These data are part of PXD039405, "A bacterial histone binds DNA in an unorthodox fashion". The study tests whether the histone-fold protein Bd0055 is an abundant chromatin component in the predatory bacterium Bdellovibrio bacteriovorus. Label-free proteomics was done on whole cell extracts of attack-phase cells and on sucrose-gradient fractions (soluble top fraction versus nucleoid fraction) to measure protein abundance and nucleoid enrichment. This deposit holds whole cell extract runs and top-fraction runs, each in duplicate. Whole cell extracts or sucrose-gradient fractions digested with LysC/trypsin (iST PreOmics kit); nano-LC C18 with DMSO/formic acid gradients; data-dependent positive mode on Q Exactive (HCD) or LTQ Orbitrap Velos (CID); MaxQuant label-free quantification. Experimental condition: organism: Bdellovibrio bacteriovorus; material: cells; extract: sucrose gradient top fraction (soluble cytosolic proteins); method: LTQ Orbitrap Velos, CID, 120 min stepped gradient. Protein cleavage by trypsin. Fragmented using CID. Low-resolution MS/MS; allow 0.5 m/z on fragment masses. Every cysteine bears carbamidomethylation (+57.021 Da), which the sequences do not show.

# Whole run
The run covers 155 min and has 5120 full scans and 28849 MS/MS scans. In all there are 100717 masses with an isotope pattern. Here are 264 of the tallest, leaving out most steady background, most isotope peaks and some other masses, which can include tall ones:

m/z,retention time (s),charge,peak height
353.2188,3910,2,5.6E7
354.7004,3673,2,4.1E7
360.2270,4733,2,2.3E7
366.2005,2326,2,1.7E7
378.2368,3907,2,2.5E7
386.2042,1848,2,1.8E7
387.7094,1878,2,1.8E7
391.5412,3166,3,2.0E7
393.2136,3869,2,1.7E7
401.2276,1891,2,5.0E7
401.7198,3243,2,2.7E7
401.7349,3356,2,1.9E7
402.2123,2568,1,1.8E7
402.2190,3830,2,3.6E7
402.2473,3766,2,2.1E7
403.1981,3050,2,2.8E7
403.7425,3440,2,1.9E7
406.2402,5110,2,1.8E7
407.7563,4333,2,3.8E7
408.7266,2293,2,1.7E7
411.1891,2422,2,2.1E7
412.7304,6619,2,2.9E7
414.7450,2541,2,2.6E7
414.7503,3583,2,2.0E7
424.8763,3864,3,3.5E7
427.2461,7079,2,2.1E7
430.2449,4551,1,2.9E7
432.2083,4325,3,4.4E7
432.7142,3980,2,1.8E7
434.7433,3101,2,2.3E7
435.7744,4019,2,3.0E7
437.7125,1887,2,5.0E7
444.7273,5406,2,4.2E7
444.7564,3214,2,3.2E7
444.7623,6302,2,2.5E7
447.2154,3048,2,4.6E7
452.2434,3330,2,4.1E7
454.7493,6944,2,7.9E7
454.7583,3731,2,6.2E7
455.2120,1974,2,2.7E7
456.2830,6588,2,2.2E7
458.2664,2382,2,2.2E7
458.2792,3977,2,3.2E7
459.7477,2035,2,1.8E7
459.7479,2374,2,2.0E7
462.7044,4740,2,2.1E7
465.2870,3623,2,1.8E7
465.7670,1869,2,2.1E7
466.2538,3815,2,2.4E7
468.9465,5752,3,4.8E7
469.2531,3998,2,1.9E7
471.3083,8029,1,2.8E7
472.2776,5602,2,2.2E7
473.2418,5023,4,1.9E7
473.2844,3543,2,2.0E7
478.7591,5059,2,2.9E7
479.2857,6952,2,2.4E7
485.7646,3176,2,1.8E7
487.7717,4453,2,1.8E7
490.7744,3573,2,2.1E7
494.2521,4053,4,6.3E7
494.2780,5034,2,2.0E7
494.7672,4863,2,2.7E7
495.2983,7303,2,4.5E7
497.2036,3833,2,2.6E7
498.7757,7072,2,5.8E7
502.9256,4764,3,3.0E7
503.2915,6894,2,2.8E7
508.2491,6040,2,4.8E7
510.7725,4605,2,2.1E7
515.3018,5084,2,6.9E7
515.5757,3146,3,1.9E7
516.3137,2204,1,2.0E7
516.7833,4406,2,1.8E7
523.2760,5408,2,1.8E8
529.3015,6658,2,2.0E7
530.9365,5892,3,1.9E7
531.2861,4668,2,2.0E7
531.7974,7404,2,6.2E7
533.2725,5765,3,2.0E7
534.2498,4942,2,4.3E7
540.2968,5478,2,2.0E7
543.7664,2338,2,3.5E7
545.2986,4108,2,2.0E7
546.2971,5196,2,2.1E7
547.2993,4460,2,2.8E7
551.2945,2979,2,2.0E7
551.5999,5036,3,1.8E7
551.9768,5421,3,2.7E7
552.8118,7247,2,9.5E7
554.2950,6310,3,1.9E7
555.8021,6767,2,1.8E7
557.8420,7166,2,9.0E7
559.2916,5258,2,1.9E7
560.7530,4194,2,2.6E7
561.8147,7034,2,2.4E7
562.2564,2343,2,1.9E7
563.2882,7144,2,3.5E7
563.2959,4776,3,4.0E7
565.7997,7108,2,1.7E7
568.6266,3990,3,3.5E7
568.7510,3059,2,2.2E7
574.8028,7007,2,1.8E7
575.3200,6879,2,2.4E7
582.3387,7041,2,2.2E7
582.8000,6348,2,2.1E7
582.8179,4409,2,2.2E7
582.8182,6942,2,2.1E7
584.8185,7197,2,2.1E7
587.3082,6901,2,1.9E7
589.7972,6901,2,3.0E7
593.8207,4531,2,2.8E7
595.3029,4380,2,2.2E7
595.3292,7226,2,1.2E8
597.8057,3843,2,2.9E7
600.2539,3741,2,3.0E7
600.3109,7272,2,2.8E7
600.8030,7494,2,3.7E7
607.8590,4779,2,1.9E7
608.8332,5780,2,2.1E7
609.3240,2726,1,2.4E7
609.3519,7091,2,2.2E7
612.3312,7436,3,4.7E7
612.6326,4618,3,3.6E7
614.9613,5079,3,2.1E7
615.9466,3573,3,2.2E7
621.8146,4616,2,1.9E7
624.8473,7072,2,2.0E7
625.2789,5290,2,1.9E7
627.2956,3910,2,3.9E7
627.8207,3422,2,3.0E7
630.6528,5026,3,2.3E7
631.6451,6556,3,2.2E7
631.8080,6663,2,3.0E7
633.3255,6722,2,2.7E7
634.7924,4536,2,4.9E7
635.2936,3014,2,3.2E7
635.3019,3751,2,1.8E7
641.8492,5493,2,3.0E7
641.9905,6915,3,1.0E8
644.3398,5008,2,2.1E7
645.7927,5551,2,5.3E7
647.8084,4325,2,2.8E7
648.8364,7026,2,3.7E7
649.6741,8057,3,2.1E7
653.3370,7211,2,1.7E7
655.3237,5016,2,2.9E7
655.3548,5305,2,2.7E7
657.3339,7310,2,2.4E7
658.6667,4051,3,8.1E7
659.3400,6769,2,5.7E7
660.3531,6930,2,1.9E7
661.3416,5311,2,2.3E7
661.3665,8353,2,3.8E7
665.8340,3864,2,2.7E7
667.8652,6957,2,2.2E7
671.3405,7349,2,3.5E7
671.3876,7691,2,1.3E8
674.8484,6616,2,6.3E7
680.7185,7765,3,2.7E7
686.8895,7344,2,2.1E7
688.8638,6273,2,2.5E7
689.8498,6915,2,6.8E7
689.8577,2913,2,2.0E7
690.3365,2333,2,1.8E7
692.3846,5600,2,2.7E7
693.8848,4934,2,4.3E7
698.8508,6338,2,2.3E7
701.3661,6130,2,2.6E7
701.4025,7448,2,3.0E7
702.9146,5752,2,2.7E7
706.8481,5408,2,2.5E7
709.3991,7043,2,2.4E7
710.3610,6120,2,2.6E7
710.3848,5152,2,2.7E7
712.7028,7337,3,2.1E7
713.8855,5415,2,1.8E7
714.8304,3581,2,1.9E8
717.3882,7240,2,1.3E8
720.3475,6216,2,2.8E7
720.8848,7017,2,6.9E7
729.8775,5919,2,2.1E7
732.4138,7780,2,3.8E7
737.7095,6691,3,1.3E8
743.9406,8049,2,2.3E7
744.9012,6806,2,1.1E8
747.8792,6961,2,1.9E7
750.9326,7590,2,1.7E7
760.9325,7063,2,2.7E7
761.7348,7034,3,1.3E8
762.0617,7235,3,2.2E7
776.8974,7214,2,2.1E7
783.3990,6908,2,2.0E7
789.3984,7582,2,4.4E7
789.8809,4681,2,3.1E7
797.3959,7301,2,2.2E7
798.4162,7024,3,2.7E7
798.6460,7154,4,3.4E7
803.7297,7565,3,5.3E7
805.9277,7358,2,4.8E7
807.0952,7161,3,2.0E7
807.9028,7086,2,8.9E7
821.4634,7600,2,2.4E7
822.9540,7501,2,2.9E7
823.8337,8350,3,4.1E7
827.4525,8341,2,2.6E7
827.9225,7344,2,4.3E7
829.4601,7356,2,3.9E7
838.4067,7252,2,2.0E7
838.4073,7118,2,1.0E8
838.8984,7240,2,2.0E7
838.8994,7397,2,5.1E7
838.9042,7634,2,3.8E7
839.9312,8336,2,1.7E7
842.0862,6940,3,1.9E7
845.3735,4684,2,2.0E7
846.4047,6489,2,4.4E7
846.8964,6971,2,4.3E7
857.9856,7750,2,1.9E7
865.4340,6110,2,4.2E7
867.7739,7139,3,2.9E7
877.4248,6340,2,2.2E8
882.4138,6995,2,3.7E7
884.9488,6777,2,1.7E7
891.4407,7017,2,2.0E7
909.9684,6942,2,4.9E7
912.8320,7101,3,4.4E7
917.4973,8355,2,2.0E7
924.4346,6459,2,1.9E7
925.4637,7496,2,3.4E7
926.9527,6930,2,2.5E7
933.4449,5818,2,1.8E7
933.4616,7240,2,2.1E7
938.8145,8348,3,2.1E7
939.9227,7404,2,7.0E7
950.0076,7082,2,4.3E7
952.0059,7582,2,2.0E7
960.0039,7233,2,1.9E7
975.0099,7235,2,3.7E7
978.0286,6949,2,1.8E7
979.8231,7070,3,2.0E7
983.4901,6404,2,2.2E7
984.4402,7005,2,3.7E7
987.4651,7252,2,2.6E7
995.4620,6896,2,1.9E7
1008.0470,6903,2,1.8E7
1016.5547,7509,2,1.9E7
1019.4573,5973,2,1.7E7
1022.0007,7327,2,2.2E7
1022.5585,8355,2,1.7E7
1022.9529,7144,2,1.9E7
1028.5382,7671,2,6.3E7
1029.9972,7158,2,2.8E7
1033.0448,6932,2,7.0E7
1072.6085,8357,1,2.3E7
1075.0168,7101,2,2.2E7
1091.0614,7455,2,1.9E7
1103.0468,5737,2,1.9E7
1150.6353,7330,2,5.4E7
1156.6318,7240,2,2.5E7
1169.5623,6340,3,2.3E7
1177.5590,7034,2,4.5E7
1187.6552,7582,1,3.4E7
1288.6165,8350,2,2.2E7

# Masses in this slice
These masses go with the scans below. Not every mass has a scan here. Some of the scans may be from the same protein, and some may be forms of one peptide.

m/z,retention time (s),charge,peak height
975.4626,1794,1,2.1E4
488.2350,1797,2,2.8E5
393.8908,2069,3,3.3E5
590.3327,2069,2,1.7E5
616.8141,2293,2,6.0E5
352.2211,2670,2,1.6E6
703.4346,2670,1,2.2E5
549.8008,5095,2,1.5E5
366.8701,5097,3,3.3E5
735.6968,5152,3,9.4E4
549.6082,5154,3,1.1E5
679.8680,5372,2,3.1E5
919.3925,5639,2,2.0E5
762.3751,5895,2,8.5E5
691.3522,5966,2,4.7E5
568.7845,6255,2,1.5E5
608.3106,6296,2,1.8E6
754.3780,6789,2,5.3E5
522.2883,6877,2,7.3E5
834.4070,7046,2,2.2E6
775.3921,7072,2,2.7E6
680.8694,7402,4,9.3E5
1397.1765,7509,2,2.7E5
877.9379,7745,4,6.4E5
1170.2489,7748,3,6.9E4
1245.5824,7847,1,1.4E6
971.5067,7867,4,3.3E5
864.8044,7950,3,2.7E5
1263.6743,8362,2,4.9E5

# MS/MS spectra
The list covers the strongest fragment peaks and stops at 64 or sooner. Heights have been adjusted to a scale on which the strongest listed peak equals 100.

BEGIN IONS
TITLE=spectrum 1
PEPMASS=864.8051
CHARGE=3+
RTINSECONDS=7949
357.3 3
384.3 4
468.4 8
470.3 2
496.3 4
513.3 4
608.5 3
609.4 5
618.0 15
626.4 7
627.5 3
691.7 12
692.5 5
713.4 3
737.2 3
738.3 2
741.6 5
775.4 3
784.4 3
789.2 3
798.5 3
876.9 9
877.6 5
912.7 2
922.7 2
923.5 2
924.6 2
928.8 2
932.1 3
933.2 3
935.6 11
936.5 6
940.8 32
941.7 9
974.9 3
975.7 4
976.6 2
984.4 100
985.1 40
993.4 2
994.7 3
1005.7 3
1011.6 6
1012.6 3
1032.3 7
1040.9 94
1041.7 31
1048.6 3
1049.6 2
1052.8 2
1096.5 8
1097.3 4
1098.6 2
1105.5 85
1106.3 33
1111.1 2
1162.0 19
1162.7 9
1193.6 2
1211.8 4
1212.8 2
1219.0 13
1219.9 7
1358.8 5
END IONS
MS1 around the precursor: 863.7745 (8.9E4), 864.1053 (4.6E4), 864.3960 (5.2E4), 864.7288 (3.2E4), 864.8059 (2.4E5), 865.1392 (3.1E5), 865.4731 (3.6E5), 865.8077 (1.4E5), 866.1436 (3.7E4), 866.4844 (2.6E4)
Peak assignments: 741.6: y7, 798.5: y8, 935.6: y9, 468.4: y9 2+, 1048.6: y10, 618.0: y11 2+, 691.7: y12 2+, 876.9: y16 2+, 940.8: y17 2+, 984.4: y18 2+, 1040.9: y19 2+, 1105.5: y20 2+, 1162.0: y21 2+, 1219.0: y22 2+, 384.3: b4, 513.3: b5, 713.4: b7, 1011.6: b10, 1098.6: b11, 1211.8: b12, 1358.8: b13, 496.3: b5-NH3, 936.5: y9 M+1, 1012.6: b10 M+1, 1049.6: y10 M+1, 1212.8: b12 M+1
Proposed sequence: GVNLEISQVASLFWIHGPTASPIR 99%

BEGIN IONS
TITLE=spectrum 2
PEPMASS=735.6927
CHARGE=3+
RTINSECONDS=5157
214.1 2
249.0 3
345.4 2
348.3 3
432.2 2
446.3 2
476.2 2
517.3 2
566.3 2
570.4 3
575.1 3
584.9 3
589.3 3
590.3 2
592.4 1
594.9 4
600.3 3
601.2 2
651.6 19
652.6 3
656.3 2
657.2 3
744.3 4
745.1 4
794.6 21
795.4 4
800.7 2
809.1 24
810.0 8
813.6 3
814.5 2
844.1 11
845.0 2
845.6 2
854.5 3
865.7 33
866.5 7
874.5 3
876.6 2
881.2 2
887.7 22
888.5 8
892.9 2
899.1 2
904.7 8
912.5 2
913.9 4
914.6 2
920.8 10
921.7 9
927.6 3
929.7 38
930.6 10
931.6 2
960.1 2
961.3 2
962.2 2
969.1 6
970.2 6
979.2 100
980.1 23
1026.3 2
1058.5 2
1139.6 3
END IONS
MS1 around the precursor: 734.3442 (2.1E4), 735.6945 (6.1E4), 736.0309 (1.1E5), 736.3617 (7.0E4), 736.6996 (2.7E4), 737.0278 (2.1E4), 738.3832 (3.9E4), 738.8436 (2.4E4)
Peak assignments: 575.1: y5, 874.5: y8, 594.9: y11 2+, 651.6: y12 2+, 744.3: y14 2+, 809.1: y15 2+, 865.7: y16 2+, 929.7: y17 2+, 979.2: y18 2+, 249.0: b2, 348.3: b3, 589.3: b5, 920.8: y17-H2O 2+ or y17-NH3 2+
Proposed sequence: TM(ox)VQLEADLGRTPSDEEVAK 99%

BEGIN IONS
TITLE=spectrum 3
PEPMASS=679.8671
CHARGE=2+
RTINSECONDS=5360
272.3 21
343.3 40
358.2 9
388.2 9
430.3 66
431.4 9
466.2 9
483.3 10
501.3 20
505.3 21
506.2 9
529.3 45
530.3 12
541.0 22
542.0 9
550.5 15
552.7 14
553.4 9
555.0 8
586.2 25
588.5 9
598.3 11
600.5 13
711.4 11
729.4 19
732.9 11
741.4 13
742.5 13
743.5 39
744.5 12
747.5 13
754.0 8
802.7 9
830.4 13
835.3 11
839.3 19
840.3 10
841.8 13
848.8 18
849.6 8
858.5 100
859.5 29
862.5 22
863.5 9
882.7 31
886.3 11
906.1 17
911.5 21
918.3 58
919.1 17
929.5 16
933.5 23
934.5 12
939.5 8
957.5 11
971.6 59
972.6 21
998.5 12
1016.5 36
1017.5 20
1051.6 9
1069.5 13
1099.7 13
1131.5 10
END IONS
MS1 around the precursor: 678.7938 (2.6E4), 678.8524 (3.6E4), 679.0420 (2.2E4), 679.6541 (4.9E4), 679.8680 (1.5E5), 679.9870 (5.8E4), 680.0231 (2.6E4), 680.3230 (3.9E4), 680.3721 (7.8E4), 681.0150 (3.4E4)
Peak assignments: 272.3: y2, 343.3: y3, 430.3: y4, 529.3: y5, 743.5: y7, 858.5: y8, 971.6: y9, 1099.7: y10, 550.5: y10 2+, 388.2: b4, 501.3: b5, 729.4: b7, 830.4: b8, 929.5: b9, 1016.5: b10, 483.3: b5-H2O, 598.3: b6-H2O, 711.4: b7-H2O, 911.5: b9-H2O, 998.5: b10-H2O, 431.4: y4 M+1, 530.3: y5 M+1, 744.5: y7 M+1, 859.5: y8 M+1, 972.6: y9 M+1, 1017.5: b10 M+1
Proposed sequence: TSAQLDLTVSAPR 99%

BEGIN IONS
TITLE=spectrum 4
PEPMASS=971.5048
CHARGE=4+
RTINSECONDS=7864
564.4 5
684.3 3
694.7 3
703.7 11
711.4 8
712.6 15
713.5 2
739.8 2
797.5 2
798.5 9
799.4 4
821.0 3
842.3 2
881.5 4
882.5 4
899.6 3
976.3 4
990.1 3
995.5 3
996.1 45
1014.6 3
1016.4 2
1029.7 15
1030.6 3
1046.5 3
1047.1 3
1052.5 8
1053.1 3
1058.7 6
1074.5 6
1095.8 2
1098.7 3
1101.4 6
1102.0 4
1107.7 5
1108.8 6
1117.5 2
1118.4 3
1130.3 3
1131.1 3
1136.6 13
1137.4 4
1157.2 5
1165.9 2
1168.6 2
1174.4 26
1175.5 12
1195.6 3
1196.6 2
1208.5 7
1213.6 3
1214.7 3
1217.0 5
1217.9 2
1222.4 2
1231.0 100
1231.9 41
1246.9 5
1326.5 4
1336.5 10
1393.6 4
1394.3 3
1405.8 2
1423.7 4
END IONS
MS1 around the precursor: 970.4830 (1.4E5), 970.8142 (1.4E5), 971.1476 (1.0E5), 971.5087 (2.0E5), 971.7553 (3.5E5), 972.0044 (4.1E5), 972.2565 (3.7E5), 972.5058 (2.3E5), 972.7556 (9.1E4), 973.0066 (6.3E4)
Peak assignments: 564.4: y5, 711.4: y6, 798.5: y7, 899.6: y8, 1213.6: y11, 1423.7: y13, 712.6: y13 2+, 976.3: b17 2+, 1231.0: b22 2+, 1029.7: b28 3+, 1136.6: b31 3+, 1174.4: b21 2+ or b32 3+, 799.4: y7 M+1, 1214.7: y11 M+1
Proposed sequence: ALNVSIDEFHDLVNQVRPVSLLPIDQATSFSNTDK 99%

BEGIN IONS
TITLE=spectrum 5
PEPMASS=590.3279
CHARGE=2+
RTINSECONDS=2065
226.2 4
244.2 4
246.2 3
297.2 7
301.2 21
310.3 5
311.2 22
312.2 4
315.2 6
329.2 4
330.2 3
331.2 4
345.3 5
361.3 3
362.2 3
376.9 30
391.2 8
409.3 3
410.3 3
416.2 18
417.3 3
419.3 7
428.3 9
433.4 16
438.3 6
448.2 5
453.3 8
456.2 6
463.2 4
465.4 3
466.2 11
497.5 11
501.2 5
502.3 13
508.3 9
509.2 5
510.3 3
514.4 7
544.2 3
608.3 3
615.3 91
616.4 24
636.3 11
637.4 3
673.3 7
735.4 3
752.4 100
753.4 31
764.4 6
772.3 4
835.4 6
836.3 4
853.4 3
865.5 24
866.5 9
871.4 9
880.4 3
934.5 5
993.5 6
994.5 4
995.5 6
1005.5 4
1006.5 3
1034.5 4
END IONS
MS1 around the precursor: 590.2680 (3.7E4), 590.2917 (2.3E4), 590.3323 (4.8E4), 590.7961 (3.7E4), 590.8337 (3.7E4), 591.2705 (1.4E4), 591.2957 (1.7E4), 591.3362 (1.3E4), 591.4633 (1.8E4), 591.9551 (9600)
Peak assignments: 246.2: y2, 345.3: y3, 416.2: y4, 615.3: y6, 752.4: y7, 376.9: y7 2+, 865.5: y8, 433.4: y8 2+, 993.5: y9, 497.5: y9 2+, 315.2: b3, 428.3: b4, 636.3: b6, 764.4: b7, 835.4: b8, 934.5: b9, 1005.5: b10, 735.4: y7-NH3, 297.2: b3-H2O, 417.3: y4 M+1, 616.4: y6 M+1, 637.4: b6 M+1, 753.4: y7 M+1, 866.5: y8 M+1, 994.5: y9 M+1, 1006.5: b10 M+1
Proposed sequence: VSQLHAQAVAR 90%

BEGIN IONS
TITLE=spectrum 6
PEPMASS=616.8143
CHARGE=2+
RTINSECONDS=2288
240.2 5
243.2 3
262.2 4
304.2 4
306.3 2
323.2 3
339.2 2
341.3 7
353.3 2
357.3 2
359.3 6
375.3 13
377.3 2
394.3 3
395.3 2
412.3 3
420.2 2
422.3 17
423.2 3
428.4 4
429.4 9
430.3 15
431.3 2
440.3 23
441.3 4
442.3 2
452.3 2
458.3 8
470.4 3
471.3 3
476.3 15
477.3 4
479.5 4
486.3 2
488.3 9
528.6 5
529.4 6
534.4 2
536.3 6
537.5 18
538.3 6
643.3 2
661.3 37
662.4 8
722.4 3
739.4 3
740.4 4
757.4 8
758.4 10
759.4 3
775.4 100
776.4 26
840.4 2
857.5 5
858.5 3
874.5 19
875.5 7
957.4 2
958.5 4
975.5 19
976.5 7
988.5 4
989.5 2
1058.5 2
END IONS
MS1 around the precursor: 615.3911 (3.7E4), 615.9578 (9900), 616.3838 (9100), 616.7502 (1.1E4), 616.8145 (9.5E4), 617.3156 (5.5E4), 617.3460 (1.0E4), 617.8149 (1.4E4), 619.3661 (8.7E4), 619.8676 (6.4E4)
Peak assignments: 304.2: y2, 375.3: y3, 476.3: y4, 661.3: y6, 775.4: y7, 874.5: y8, 975.5: y9, 488.3: y9 2+, 359.3: b4, 458.3: b5, 858.5: b9, 1058.5: b11, 643.3: y6-H2O, 758.4: y7-NH3, 857.5: y8-NH3, 958.5: y9-NH3, 240.2: b3-H2O, 341.3: b4-H2O, 440.3: b5-H2O, 739.4: b8-H2O, 740.4: b8-NH3, 840.4: b9-H2O, 430.3: a5, 477.3: y4 M+1, 662.4: y6 M+1, 759.4: y7-NH3 M+1, 776.4: y7 M+1, 875.5: y8 M+1, 976.5: y9 M+1
Proposed sequence: GTVTVNGQTAER 99%

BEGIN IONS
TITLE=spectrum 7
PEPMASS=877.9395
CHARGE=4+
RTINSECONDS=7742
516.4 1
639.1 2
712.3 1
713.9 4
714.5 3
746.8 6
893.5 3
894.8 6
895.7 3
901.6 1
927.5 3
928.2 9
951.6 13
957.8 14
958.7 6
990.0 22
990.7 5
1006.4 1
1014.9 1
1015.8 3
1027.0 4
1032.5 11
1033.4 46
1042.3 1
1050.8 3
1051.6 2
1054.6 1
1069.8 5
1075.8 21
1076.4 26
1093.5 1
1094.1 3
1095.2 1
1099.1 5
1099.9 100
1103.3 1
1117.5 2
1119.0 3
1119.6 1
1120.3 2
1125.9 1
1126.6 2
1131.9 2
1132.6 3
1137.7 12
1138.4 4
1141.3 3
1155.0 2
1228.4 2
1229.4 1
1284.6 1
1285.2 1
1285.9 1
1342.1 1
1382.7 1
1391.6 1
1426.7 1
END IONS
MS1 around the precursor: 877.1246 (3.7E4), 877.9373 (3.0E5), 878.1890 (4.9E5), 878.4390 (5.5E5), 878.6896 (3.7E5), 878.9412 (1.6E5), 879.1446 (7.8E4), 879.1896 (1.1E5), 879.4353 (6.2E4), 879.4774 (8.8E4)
Peak assignments: 893.5: y8, 713.9: y13 2+, 957.8: y17 2+, 1050.8: y19 2+, 1119.0: y20 2+, 1228.4: y22 2+, 894.8: y24 3+, 951.6: y26 3+, 990.0: y27 3+, 1032.5: y28 3+, 1075.8: y29 3+, 1137.7: y31 3+, 1033.4: b19-H2O 2+ or b19-NH3 2+
Proposed sequence: VNAEEDAVILFAHADPFNEPVISHGPFVMNTK 99%

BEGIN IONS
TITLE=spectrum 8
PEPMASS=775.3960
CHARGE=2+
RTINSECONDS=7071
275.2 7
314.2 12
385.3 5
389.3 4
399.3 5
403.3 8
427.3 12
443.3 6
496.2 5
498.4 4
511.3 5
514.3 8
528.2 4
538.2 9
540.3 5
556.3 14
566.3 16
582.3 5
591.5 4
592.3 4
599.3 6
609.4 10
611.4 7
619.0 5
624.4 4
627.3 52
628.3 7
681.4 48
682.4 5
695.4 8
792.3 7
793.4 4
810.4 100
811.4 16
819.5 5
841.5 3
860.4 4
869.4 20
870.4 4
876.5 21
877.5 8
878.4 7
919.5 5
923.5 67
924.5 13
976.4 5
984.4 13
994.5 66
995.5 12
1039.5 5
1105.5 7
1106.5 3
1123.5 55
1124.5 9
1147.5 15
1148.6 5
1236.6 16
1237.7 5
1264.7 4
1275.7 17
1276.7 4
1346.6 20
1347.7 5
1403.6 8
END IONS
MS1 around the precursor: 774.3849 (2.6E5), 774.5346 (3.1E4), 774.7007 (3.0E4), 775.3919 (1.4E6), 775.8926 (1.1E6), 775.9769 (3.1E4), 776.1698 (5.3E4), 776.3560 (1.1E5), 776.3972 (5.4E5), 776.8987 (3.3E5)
Peak assignments: 275.2: y3, 403.3: y4, 566.3: y5, 681.4: y6, 810.4: y7, 923.5: y8, 994.5: y9, 1123.5: y10, 1236.6: y11, 619.0: y11 2+, 314.2: b3, 427.3: b4, 556.3: b5, 627.3: b6, 869.4: b8, 984.4: b9, 1147.5: b10, 1275.7: b11, 1346.6: b12, 1403.6: b13, 385.3: y4-H2O, 792.3: y7-H2O, 976.4: y9-H2O, 1105.5: y10-H2O, 538.2: b5-H2O, 609.4: b6-H2O, 399.3: a4, 599.3: a6, 841.5: a8, 628.3: b6 M+1, 682.4: y6 M+1, 811.4: y7 M+1, 870.4: b8 M+1, 924.5: y8 M+1, 995.5: y9 M+1, 1124.5: y10 M+1, 1148.6: b10 M+1, 1237.7: y11 M+1, 1276.7: b11 M+1, 1347.7: b12 M+1
Proposed sequence: AEIIEAIEDYQAGK 99%

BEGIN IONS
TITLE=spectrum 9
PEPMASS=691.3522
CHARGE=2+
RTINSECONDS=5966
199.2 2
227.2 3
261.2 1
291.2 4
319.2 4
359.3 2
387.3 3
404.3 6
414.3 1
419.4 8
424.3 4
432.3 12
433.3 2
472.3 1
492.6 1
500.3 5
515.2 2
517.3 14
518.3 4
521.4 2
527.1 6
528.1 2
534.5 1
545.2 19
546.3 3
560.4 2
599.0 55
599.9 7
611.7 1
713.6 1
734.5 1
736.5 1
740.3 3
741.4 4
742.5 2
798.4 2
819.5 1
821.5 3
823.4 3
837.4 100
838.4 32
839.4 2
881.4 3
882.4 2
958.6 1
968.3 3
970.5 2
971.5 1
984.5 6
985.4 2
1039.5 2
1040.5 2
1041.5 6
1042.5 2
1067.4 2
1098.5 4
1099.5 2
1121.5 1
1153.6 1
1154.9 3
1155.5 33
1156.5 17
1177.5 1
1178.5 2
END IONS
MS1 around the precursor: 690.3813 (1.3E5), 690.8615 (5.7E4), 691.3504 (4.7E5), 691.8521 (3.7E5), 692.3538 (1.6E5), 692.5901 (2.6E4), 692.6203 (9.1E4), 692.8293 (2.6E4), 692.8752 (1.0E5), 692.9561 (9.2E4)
Peak assignments: 424.3: y4, 740.3: y7, 837.4: y8, 419.4: y8 2+, 984.5: y9, 1041.5: y10, 1098.5: y11, 1155.5: y12, 227.2: b2, 545.2: b6, 741.4: b8, 798.4: b9, 1121.5: b11, 1178.5: b12, 517.3: a6, 546.3: b6 M+1, 742.5: b8 M+1, 838.4: y8 M+1, 985.4: y9 M+1, 1042.5: y10 M+1, 1099.5: y11 M+1, 1156.5: y12 M+1
Proposed sequence: IIGGGFPVGCYGGK 99%

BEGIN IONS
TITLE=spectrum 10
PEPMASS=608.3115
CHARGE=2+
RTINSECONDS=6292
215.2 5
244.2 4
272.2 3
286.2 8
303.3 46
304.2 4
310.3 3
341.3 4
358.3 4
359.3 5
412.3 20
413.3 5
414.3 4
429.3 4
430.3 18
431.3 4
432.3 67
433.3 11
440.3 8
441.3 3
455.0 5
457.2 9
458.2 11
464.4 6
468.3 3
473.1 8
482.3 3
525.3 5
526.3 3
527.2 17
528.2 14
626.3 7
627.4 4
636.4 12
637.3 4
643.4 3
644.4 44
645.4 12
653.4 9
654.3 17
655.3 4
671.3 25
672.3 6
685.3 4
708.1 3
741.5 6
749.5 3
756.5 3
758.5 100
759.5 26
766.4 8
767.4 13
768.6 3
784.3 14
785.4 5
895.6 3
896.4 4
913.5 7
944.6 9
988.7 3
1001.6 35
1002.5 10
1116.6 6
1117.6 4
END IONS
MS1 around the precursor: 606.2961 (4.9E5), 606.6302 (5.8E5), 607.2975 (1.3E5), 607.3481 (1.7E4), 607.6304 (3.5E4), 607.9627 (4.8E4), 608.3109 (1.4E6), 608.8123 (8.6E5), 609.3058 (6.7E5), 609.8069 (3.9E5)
Peak assignments: 303.3: y2, 432.3: y3, 644.4: y5, 758.5: y6, 944.6: y7, 473.1: y7 2+, 1001.6: y8, 1116.6: y9, 215.2: b2, 272.2: b3, 458.2: b4, 671.3: b6, 784.3: b7, 913.5: b8, 286.2: y2-NH3, 626.3: y5-H2O, 440.3: b4-H2O, 653.4: b6-H2O, 654.3: b6-NH3, 766.4: b7-H2O, 767.4: b7-NH3, 895.6: b8-H2O, 896.4: b8-NH3, 244.2: a3, 430.3: a4, 643.4: a6, 433.3: y3 M+1, 441.3: b4-H2O M+1, 645.4: y5 M+1, 655.3: b6-NH3 M+1, 672.3: b6 M+1, 759.5: y6 M+1, 768.6: b7-NH3 M+1, 785.4: b7 M+1, 1002.5: y8 M+1, 1117.6: y9 M+1
Proposed sequence: VDGWNVLEQR 99%

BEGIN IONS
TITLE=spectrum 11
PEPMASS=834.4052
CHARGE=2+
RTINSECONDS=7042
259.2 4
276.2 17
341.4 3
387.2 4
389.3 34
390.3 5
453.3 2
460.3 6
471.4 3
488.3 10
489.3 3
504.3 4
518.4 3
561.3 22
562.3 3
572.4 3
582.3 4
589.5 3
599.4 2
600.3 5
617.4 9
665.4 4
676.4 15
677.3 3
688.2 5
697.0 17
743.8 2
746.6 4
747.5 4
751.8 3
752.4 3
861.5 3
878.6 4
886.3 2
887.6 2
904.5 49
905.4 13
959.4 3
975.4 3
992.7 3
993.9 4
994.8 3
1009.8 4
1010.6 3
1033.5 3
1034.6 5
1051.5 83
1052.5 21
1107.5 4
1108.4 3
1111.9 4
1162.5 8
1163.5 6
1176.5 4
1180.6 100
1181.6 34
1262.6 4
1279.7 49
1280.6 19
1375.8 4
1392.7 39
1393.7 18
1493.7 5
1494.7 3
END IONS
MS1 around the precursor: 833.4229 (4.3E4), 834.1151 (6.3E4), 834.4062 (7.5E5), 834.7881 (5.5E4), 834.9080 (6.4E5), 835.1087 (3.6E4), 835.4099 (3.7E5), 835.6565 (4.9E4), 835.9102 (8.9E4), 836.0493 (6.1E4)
Peak assignments: 504.3: y4, 561.3: y5, 676.4: y6, 904.5: y8, 1051.5: y9, 1180.6: y10, 1279.7: y11, 1392.7: y12, 697.0: y12 2+, 276.2: b2, 488.3: b4, 617.4: b5, 878.6: b7, 1107.5: b9, 1493.7: b13, 1033.5: y9-H2O, 1034.6: y9-NH3, 1162.5: y10-H2O, 1375.8: y12-NH3, 259.2: b2-NH3, 471.4: b4-NH3, 599.4: b5-H2O, 600.3: b5-NH3, 747.5: b6-NH3, 861.5: b7-NH3, 460.3: a4, 589.5: a5, 389.3: y3 or b3, 489.3: b4 M+1, 562.3: y5 M+1, 677.3: y6 M+1, 905.4: y8 M+1, 1052.5: y9 M+1, 1108.4: b9 M+1, 1181.6: y10 M+1, 1280.6: y11 M+1, 1393.7: y12 M+1, 1494.7: b13 M+1
Proposed sequence: FQLVEFNNDGDTLR 99%

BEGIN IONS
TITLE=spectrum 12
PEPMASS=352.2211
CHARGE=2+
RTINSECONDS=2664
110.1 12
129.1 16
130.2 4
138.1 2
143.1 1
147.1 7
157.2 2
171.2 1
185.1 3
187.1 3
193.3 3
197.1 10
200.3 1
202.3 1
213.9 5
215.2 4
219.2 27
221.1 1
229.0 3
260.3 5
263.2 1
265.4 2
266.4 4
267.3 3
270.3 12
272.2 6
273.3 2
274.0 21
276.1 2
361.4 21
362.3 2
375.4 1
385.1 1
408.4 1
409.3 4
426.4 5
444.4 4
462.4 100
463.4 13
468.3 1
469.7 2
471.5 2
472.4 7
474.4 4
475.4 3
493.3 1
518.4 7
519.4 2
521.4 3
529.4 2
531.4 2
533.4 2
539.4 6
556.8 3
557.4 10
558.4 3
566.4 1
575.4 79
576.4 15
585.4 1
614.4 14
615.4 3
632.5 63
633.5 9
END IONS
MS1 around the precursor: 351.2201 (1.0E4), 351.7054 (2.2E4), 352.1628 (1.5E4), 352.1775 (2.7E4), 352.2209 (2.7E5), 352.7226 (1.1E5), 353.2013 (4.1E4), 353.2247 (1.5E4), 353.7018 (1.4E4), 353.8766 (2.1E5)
Peak assignments: 147.1: y1, 260.3: y2, 361.4: y3, 462.4: y4, 575.4: y5, 632.5: y6, 129.1: b2, 557.4: b6, 614.4: y6-H2O, 426.4: b5-H2O, 539.4: b6-H2O, 362.3: y3 M+1, 463.4: y4 M+1, 576.4: y5 M+1, 633.5: y6 M+1
Proposed sequence: AGLTTLK 98%

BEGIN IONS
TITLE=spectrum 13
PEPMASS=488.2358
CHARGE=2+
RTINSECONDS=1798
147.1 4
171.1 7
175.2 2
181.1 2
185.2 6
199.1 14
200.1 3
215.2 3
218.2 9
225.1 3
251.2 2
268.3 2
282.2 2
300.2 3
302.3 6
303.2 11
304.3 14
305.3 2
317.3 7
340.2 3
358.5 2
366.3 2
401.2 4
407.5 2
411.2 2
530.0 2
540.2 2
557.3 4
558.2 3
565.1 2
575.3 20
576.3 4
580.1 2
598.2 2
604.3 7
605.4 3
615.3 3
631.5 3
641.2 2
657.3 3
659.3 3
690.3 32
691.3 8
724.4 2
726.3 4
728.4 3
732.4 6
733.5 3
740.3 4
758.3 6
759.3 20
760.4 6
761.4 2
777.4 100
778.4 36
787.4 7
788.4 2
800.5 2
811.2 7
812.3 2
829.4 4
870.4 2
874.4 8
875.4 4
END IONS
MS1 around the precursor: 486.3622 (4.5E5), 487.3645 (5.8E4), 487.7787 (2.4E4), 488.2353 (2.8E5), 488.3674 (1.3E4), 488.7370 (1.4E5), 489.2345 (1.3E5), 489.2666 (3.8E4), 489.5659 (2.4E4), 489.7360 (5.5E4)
Peak assignments: 147.1: y1, 218.2: y2, 317.3: y3, 575.3: y5, 690.3: y6, 777.4: y7, 874.4: y8, 199.1: b2, 401.2: b4, 659.3: b6, 758.3: b7, 829.4: b8, 300.2: y3-NH3, 557.3: y5-H2O, 759.3: y7-H2O, 181.1: b2-H2O, 641.2: b6-H2O, 740.3: b7-H2O, 811.2: b8-H2O, 171.1: a2, 576.3: y5 M+1, 691.3: y6 M+1, 778.4: y7 M+1, 812.3: b8-H2O M+1, 875.4: y8 M+1
Proposed sequence: TPSDEEVAK 99%

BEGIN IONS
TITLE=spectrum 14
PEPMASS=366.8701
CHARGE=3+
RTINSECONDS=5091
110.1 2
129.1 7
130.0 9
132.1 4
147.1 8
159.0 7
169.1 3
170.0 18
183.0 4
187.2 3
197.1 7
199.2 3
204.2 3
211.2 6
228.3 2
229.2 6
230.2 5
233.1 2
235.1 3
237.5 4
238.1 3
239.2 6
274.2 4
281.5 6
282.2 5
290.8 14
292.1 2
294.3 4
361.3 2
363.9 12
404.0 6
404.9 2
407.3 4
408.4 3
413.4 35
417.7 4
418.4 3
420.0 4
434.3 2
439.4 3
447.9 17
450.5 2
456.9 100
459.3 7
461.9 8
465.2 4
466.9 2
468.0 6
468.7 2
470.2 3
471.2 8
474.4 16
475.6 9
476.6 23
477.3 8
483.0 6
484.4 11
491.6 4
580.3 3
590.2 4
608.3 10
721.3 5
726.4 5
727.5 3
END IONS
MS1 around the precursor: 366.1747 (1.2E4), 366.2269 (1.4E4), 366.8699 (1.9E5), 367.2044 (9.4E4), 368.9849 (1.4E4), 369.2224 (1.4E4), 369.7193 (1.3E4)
Peak assignments: 147.1: y1, 474.4: y4, 726.4: y6, 363.9: y6 2+, 413.4: y7 2+, 456.9: y8 2+, 274.2: b2, 476.6: b8 2+, 130.0: y1-NH3, 447.9: y8-H2O 2+, 110.1: imm H, 727.5: y6 M+1
Proposed sequence: WSVDHLITK 99%

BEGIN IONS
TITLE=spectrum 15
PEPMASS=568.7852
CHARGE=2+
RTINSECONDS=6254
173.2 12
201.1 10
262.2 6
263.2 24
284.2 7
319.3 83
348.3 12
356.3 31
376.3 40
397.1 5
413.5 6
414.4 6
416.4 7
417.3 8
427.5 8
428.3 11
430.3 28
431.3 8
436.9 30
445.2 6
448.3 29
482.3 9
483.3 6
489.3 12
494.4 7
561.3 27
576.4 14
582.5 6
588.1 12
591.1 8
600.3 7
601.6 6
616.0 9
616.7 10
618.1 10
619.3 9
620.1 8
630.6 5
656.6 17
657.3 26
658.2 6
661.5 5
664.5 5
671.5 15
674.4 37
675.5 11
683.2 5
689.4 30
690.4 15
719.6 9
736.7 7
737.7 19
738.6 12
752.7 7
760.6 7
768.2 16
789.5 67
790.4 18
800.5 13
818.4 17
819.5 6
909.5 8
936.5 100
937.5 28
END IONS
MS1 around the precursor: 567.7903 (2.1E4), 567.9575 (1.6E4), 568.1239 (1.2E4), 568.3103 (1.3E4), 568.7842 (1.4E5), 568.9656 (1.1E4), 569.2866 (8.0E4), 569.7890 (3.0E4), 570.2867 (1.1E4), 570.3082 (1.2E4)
Peak assignments: 262.2: y2, 319.3: y3, 448.3: y4, 561.3: y5, 674.4: y6, 789.5: y7, 936.5: y8, 201.1: b2, 348.3: b3, 576.4: b5, 689.4: b6, 818.4: b7, 430.3: y4-H2O, 445.2: b4-H2O, 671.5: b6-H2O, 800.5: b7-H2O, 173.2: a2, 661.5: a6, 675.5: y6 M+1, 690.4: b6 M+1, 790.4: y7 M+1, 819.5: b7 M+1, 937.5: y8 M+1
Proposed sequence: SIM(ox)DILEGSR 99%

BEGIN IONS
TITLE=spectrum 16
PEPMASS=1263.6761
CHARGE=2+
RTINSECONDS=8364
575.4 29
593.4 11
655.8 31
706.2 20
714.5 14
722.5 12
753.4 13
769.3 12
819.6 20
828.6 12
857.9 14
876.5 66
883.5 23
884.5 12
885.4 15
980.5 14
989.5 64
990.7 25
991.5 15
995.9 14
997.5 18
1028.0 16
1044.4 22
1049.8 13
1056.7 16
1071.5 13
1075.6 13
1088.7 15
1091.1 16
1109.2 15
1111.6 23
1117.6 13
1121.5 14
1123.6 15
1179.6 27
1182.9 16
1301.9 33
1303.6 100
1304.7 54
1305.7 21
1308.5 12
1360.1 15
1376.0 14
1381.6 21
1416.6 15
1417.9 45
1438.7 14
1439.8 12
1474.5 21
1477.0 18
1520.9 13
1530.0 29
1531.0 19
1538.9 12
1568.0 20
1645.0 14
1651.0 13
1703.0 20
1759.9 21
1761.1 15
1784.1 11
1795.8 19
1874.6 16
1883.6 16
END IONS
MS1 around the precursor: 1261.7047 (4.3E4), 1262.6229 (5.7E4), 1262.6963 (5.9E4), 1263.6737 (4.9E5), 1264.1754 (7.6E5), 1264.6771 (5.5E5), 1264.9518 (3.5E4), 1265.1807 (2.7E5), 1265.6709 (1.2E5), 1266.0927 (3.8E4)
Peak assignments: 575.4: y5, 706.2: y6, 819.6: y7, 876.5: y8, 989.5: y9, 1088.7: y10, 1303.6: y13, 1416.6: y14, 1530.0: y15, 1645.0: y16, 1759.9: y17, 997.5: b9, 1381.6: b13, 1438.7: b14, 1651.0: b16, 1071.5: y10-NH3, 980.5: b9-NH3, 1520.9: b15-NH3, 990.7: y9 M+1, 1304.7: y13 M+1, 1439.8: b14 M+1, 1531.0: y15 M+1
Proposed sequence: LPSNIELDDLISAGVIGLMDAIEK 99%

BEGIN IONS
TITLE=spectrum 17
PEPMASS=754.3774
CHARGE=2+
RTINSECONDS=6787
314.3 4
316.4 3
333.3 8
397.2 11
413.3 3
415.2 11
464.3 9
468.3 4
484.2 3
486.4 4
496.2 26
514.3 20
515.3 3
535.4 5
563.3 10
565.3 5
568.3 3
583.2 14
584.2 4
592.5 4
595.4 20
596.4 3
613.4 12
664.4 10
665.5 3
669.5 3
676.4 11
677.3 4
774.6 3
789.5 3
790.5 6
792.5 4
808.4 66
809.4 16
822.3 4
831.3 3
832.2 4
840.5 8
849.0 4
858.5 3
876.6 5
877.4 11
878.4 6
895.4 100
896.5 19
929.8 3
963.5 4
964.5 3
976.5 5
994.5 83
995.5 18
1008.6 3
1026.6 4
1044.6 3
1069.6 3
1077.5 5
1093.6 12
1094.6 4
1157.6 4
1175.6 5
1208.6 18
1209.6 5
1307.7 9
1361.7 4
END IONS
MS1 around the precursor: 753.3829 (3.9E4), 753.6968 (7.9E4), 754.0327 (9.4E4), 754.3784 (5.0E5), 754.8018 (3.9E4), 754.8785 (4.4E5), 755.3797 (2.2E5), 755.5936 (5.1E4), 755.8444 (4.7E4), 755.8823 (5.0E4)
Peak assignments: 333.3: y3, 464.3: y4, 808.4: y7, 895.4: y8, 994.5: y9, 1093.6: y10, 1208.6: y11, 1307.7: y12, 415.2: b4, 514.3: b5, 613.4: b6, 858.5: b9, 1044.6: b10, 1175.6: b11, 1361.7: b13, 790.5: y7-H2O, 877.4: y8-H2O, 976.5: y9-H2O, 397.2: b4-H2O, 496.2: b5-H2O, 595.4: b6-H2O, 840.5: b9-H2O, 1026.6: b10-H2O, 1157.6: b11-H2O, 486.4: a5, 515.3: b5 M+1, 596.4: b6-H2O M+1, 809.4: y7 M+1, 896.5: y8 M+1, 995.5: y9 M+1, 1094.6: y10 M+1, 1209.6: y11 M+1
Proposed sequence: VTVDVVSGTWMGEK 99%

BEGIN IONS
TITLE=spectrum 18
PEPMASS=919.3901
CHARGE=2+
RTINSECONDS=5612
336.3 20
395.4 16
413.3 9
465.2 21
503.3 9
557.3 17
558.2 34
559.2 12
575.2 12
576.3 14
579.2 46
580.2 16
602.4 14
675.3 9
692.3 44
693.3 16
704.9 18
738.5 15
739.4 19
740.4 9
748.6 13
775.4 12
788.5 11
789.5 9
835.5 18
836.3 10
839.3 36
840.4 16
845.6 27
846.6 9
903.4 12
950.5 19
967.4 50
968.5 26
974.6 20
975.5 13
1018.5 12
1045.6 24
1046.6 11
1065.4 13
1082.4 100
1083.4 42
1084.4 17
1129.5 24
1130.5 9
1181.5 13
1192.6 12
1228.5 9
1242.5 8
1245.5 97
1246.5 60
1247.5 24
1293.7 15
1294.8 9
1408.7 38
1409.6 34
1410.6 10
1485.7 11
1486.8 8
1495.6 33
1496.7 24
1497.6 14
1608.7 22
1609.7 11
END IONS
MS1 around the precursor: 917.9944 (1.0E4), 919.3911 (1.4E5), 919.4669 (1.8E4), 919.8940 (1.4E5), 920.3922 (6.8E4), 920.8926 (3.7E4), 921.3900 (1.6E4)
Peak assignments: no ion series assigned
Proposed sequence: no peptide assigned

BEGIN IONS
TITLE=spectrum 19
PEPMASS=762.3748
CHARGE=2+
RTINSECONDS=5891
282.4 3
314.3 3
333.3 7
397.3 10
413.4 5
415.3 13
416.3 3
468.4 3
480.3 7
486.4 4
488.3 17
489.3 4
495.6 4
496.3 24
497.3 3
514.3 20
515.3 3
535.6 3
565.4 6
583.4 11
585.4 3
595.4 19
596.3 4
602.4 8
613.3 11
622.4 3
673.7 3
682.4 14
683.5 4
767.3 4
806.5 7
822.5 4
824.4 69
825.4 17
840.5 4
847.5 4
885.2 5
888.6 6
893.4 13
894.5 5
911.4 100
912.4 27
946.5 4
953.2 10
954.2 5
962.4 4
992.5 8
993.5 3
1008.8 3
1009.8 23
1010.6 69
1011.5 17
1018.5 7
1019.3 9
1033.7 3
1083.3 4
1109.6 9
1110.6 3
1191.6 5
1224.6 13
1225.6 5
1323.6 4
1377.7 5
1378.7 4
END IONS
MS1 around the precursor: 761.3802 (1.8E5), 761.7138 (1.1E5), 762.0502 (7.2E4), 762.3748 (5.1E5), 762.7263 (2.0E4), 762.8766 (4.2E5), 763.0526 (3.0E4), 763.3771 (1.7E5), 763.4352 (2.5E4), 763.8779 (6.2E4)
Relative to scan 17, this peptide measures about 15.99 Da heavier. The peaks in common include scan 17's b4, b5 and y3. Moved by the same mass: that scan's b11 to 1191.6, b13 to 1377.7, y4 to 480.3, y7 to 824.4, y8 to 911.4.
Peak assignments: 333.3: y3, 480.3: y4, 767.3: y6, 824.4: y7, 911.4: y8, 1010.6: y9, 1109.6: y10, 1224.6: y11, 1323.6: y12, 415.3: b4, 514.3: b5, 1191.6: b11, 1377.7: b13, 806.5: y7-H2O, 893.4: y8-H2O, 992.5: y9-H2O, 282.4: b3-H2O, 397.3: b4-H2O, 496.3: b5-H2O, 595.4: b6-H2O, 682.4: b7-H2O, 840.5: b9-H2O, 486.4: a5, 585.4: a6, 613.3: b6 or y11 2+, 416.3: b4 M+1, 497.3: b5-H2O M+1, 515.3: b5 M+1, 596.3: b6-H2O M+1, 683.5: b7-H2O M+1, 825.4: y7 M+1, 912.4: y8 M+1, 1011.5: y9 M+1, 1110.6: y10 M+1, 1225.6: y11 M+1, 1378.7: b13 M+1
Proposed sequence: VTVDVVSGTWM(ox)GEK 99%

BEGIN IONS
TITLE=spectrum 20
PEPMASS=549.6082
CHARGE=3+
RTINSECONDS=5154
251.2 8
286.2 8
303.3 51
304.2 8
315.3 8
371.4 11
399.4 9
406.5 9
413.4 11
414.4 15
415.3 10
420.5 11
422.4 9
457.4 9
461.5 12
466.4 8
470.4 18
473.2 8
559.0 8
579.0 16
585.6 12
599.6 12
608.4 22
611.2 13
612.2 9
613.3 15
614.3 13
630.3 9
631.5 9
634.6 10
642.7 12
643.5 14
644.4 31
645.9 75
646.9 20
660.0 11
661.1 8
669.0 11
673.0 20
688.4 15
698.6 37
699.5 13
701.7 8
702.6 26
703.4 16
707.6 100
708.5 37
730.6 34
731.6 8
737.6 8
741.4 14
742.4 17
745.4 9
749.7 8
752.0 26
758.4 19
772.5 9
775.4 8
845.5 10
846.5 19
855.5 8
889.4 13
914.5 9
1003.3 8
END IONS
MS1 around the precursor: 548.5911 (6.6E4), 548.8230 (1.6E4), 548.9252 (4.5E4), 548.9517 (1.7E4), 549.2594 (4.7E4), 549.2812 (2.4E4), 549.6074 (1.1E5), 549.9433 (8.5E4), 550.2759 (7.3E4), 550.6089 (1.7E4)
Against scan 10, this peptide measures about 431.19 Da heavier. Recurring here: scan 10's y2, y5 and y6. Moved by the same mass: that scan's b4 to 889.4 (b7 here).
Peak assignments: 303.3: y2, 644.4: y5, 758.4: y6, 559.0: y9 2+, 889.4: b7, 673.0: b11 2+, 286.2: y2-NH3, 608.4: y10 2+ or b10 2+, 741.4: y6-NH3 or y12-H2O 2+
Proposed sequence: M(ox)QRVDGWNVLEQR 99%

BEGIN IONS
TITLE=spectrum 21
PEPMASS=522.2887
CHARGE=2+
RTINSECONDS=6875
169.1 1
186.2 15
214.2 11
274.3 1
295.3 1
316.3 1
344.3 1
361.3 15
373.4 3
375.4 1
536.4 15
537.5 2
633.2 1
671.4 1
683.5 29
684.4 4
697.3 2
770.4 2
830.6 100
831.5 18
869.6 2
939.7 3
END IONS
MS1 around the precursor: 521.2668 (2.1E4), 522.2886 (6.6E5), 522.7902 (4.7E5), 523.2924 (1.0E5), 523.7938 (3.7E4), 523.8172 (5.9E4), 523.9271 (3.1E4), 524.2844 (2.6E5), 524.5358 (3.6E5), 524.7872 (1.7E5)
Peak assignments: 274.3: y2, 373.4: y3, 536.4: y4, 683.5: y5, 830.6: y6, 214.2: b2, 361.3: b3, 671.4: b5, 770.4: b6, 869.6: b7, 344.3: b3-NH3, 186.2: a2, 537.5: y4 M+1, 684.4: y5 M+1, 831.5: y6 M+1
Proposed sequence: NVFFYVVR 99%

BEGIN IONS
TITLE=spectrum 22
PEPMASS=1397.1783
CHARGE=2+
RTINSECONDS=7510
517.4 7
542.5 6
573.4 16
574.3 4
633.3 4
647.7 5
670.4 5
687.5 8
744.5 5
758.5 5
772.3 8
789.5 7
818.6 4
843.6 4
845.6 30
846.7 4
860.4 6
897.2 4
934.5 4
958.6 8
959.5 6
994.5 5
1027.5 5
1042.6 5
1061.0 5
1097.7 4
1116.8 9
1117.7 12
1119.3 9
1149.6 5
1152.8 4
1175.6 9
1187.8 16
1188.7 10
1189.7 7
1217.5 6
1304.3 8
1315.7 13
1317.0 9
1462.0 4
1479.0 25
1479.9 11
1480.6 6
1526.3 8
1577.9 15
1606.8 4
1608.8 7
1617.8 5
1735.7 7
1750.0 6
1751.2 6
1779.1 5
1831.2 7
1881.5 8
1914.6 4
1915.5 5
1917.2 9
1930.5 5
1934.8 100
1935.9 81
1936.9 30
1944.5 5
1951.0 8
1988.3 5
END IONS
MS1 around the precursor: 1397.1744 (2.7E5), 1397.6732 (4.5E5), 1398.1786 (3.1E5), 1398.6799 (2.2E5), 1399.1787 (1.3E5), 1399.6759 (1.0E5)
Peak assignments: 573.4: y5, 687.5: y6, 758.5: y7, 845.6: y8, 958.6: y9, 1116.8: y11, 1187.8: y12, 1479.0: y14, 1577.9: y15, 1750.0: y17, 789.5: b7, 860.4: b8, 1315.7: b13, 1606.8: b15, 670.4: y6-NH3, 542.5: b5-NH3, 843.6: b8-NH3, 1027.5: b10-NH3, 574.3: y5 M+1, 846.7: y8 M+1, 959.5: y9 M+1, 1188.7: y12 M+1, 1479.9: y14 M+1
Proposed sequence: AELMNMVAPSGDVYQAGTLSANPIGMR 99%

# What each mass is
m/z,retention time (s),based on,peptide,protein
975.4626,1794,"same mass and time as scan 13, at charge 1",TPSDEEVAK,fliA
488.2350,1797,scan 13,TPSDEEVAK,fliA
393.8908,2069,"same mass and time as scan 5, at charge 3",VSQLHAQAVAR,fliA
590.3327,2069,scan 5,VSQLHAQAVAR,fliA
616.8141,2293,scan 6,GTVTVNGQTAER,Putative pirin-related protein (Q6MQZ2)
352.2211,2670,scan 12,AGLTTLK,hemL
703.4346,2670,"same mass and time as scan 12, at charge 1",AGLTTLK,hemL
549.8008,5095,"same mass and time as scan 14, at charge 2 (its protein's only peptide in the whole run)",WSVDHLITK,doxD (rests on one peptide)
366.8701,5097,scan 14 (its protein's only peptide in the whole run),WSVDHLITK,doxD (rests on one peptide)
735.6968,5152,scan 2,TM(ox)VQLEADLGRTPSDEEVAK,fliA
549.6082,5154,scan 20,M(ox)QRVDGWNVLEQR,hemL
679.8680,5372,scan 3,TSAQLDLTVSAPR,Putative pirin-related protein (Q6MQZ2)
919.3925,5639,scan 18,unknown,-
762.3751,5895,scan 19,VTVDVVSGTWM(ox)GEK,Putative pirin-related protein (Q6MQZ2)
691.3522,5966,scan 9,IIGGGFPVGCYGGK,hemL
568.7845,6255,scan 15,SIM(ox)DILEGSR,fliA
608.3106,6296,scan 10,VDGWNVLEQR,hemL
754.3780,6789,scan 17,VTVDVVSGTWMGEK,Putative pirin-related protein (Q6MQZ2)
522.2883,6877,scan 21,NVFFYVVR,Putative pirin-related protein (Q6MQZ2)
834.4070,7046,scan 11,FQLVEFNNDGDTLR,Putative pirin-related protein (Q6MQZ2)
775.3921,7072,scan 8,AEIIEAIEDYQAGK,Putative pirin-related protein (Q6MQZ2)
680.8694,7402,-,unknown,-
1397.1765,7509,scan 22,AELMNMVAPSGDVYQAGTLSANPIGMR,hemL
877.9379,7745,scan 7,VNAEEDAVILFAHADPFNEPVISHGPFVMNTK,Putative pirin-related protein (Q6MQZ2)
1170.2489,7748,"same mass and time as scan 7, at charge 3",VNAEEDAVILFAHADPFNEPVISHGPFVMNTK,Putative pirin-related protein (Q6MQZ2)
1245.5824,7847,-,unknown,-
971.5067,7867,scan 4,ALNVSIDEFHDLVNQVRPVSLLPIDQATSFSNTDK,fliA
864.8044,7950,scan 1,GVNLEISQVASLFWIHGPTASPIR,hemL
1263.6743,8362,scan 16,LPSNIELDDLISAGVIGLMDAIEK,fliA

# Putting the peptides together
- Scans 1, 9, 10, 12, 20 and 22: 6 peptides of Glutamate-1-semialdehyde 2,1-aminomutase (hemL, Q6MHT9). These scans cover residues 268-315, 317-329 and 345-368 of its 426 residues.
- Scans 2, 4, 5, 13, 15 and 16: 6 peptides of RNA polymerase sigma factor (fliA, Q6MI54). These scans cover residues 45-68, 113-167, 169-178 and 234-244 of its 261 residues.
- Scans 3, 6, 7, 8, 11, 17, 19 and 21: 7 peptides of Putative pirin-related protein (Bd0309, Q6MQZ2). These scans cover residues 149-162 and 180-272 of its 274 residues.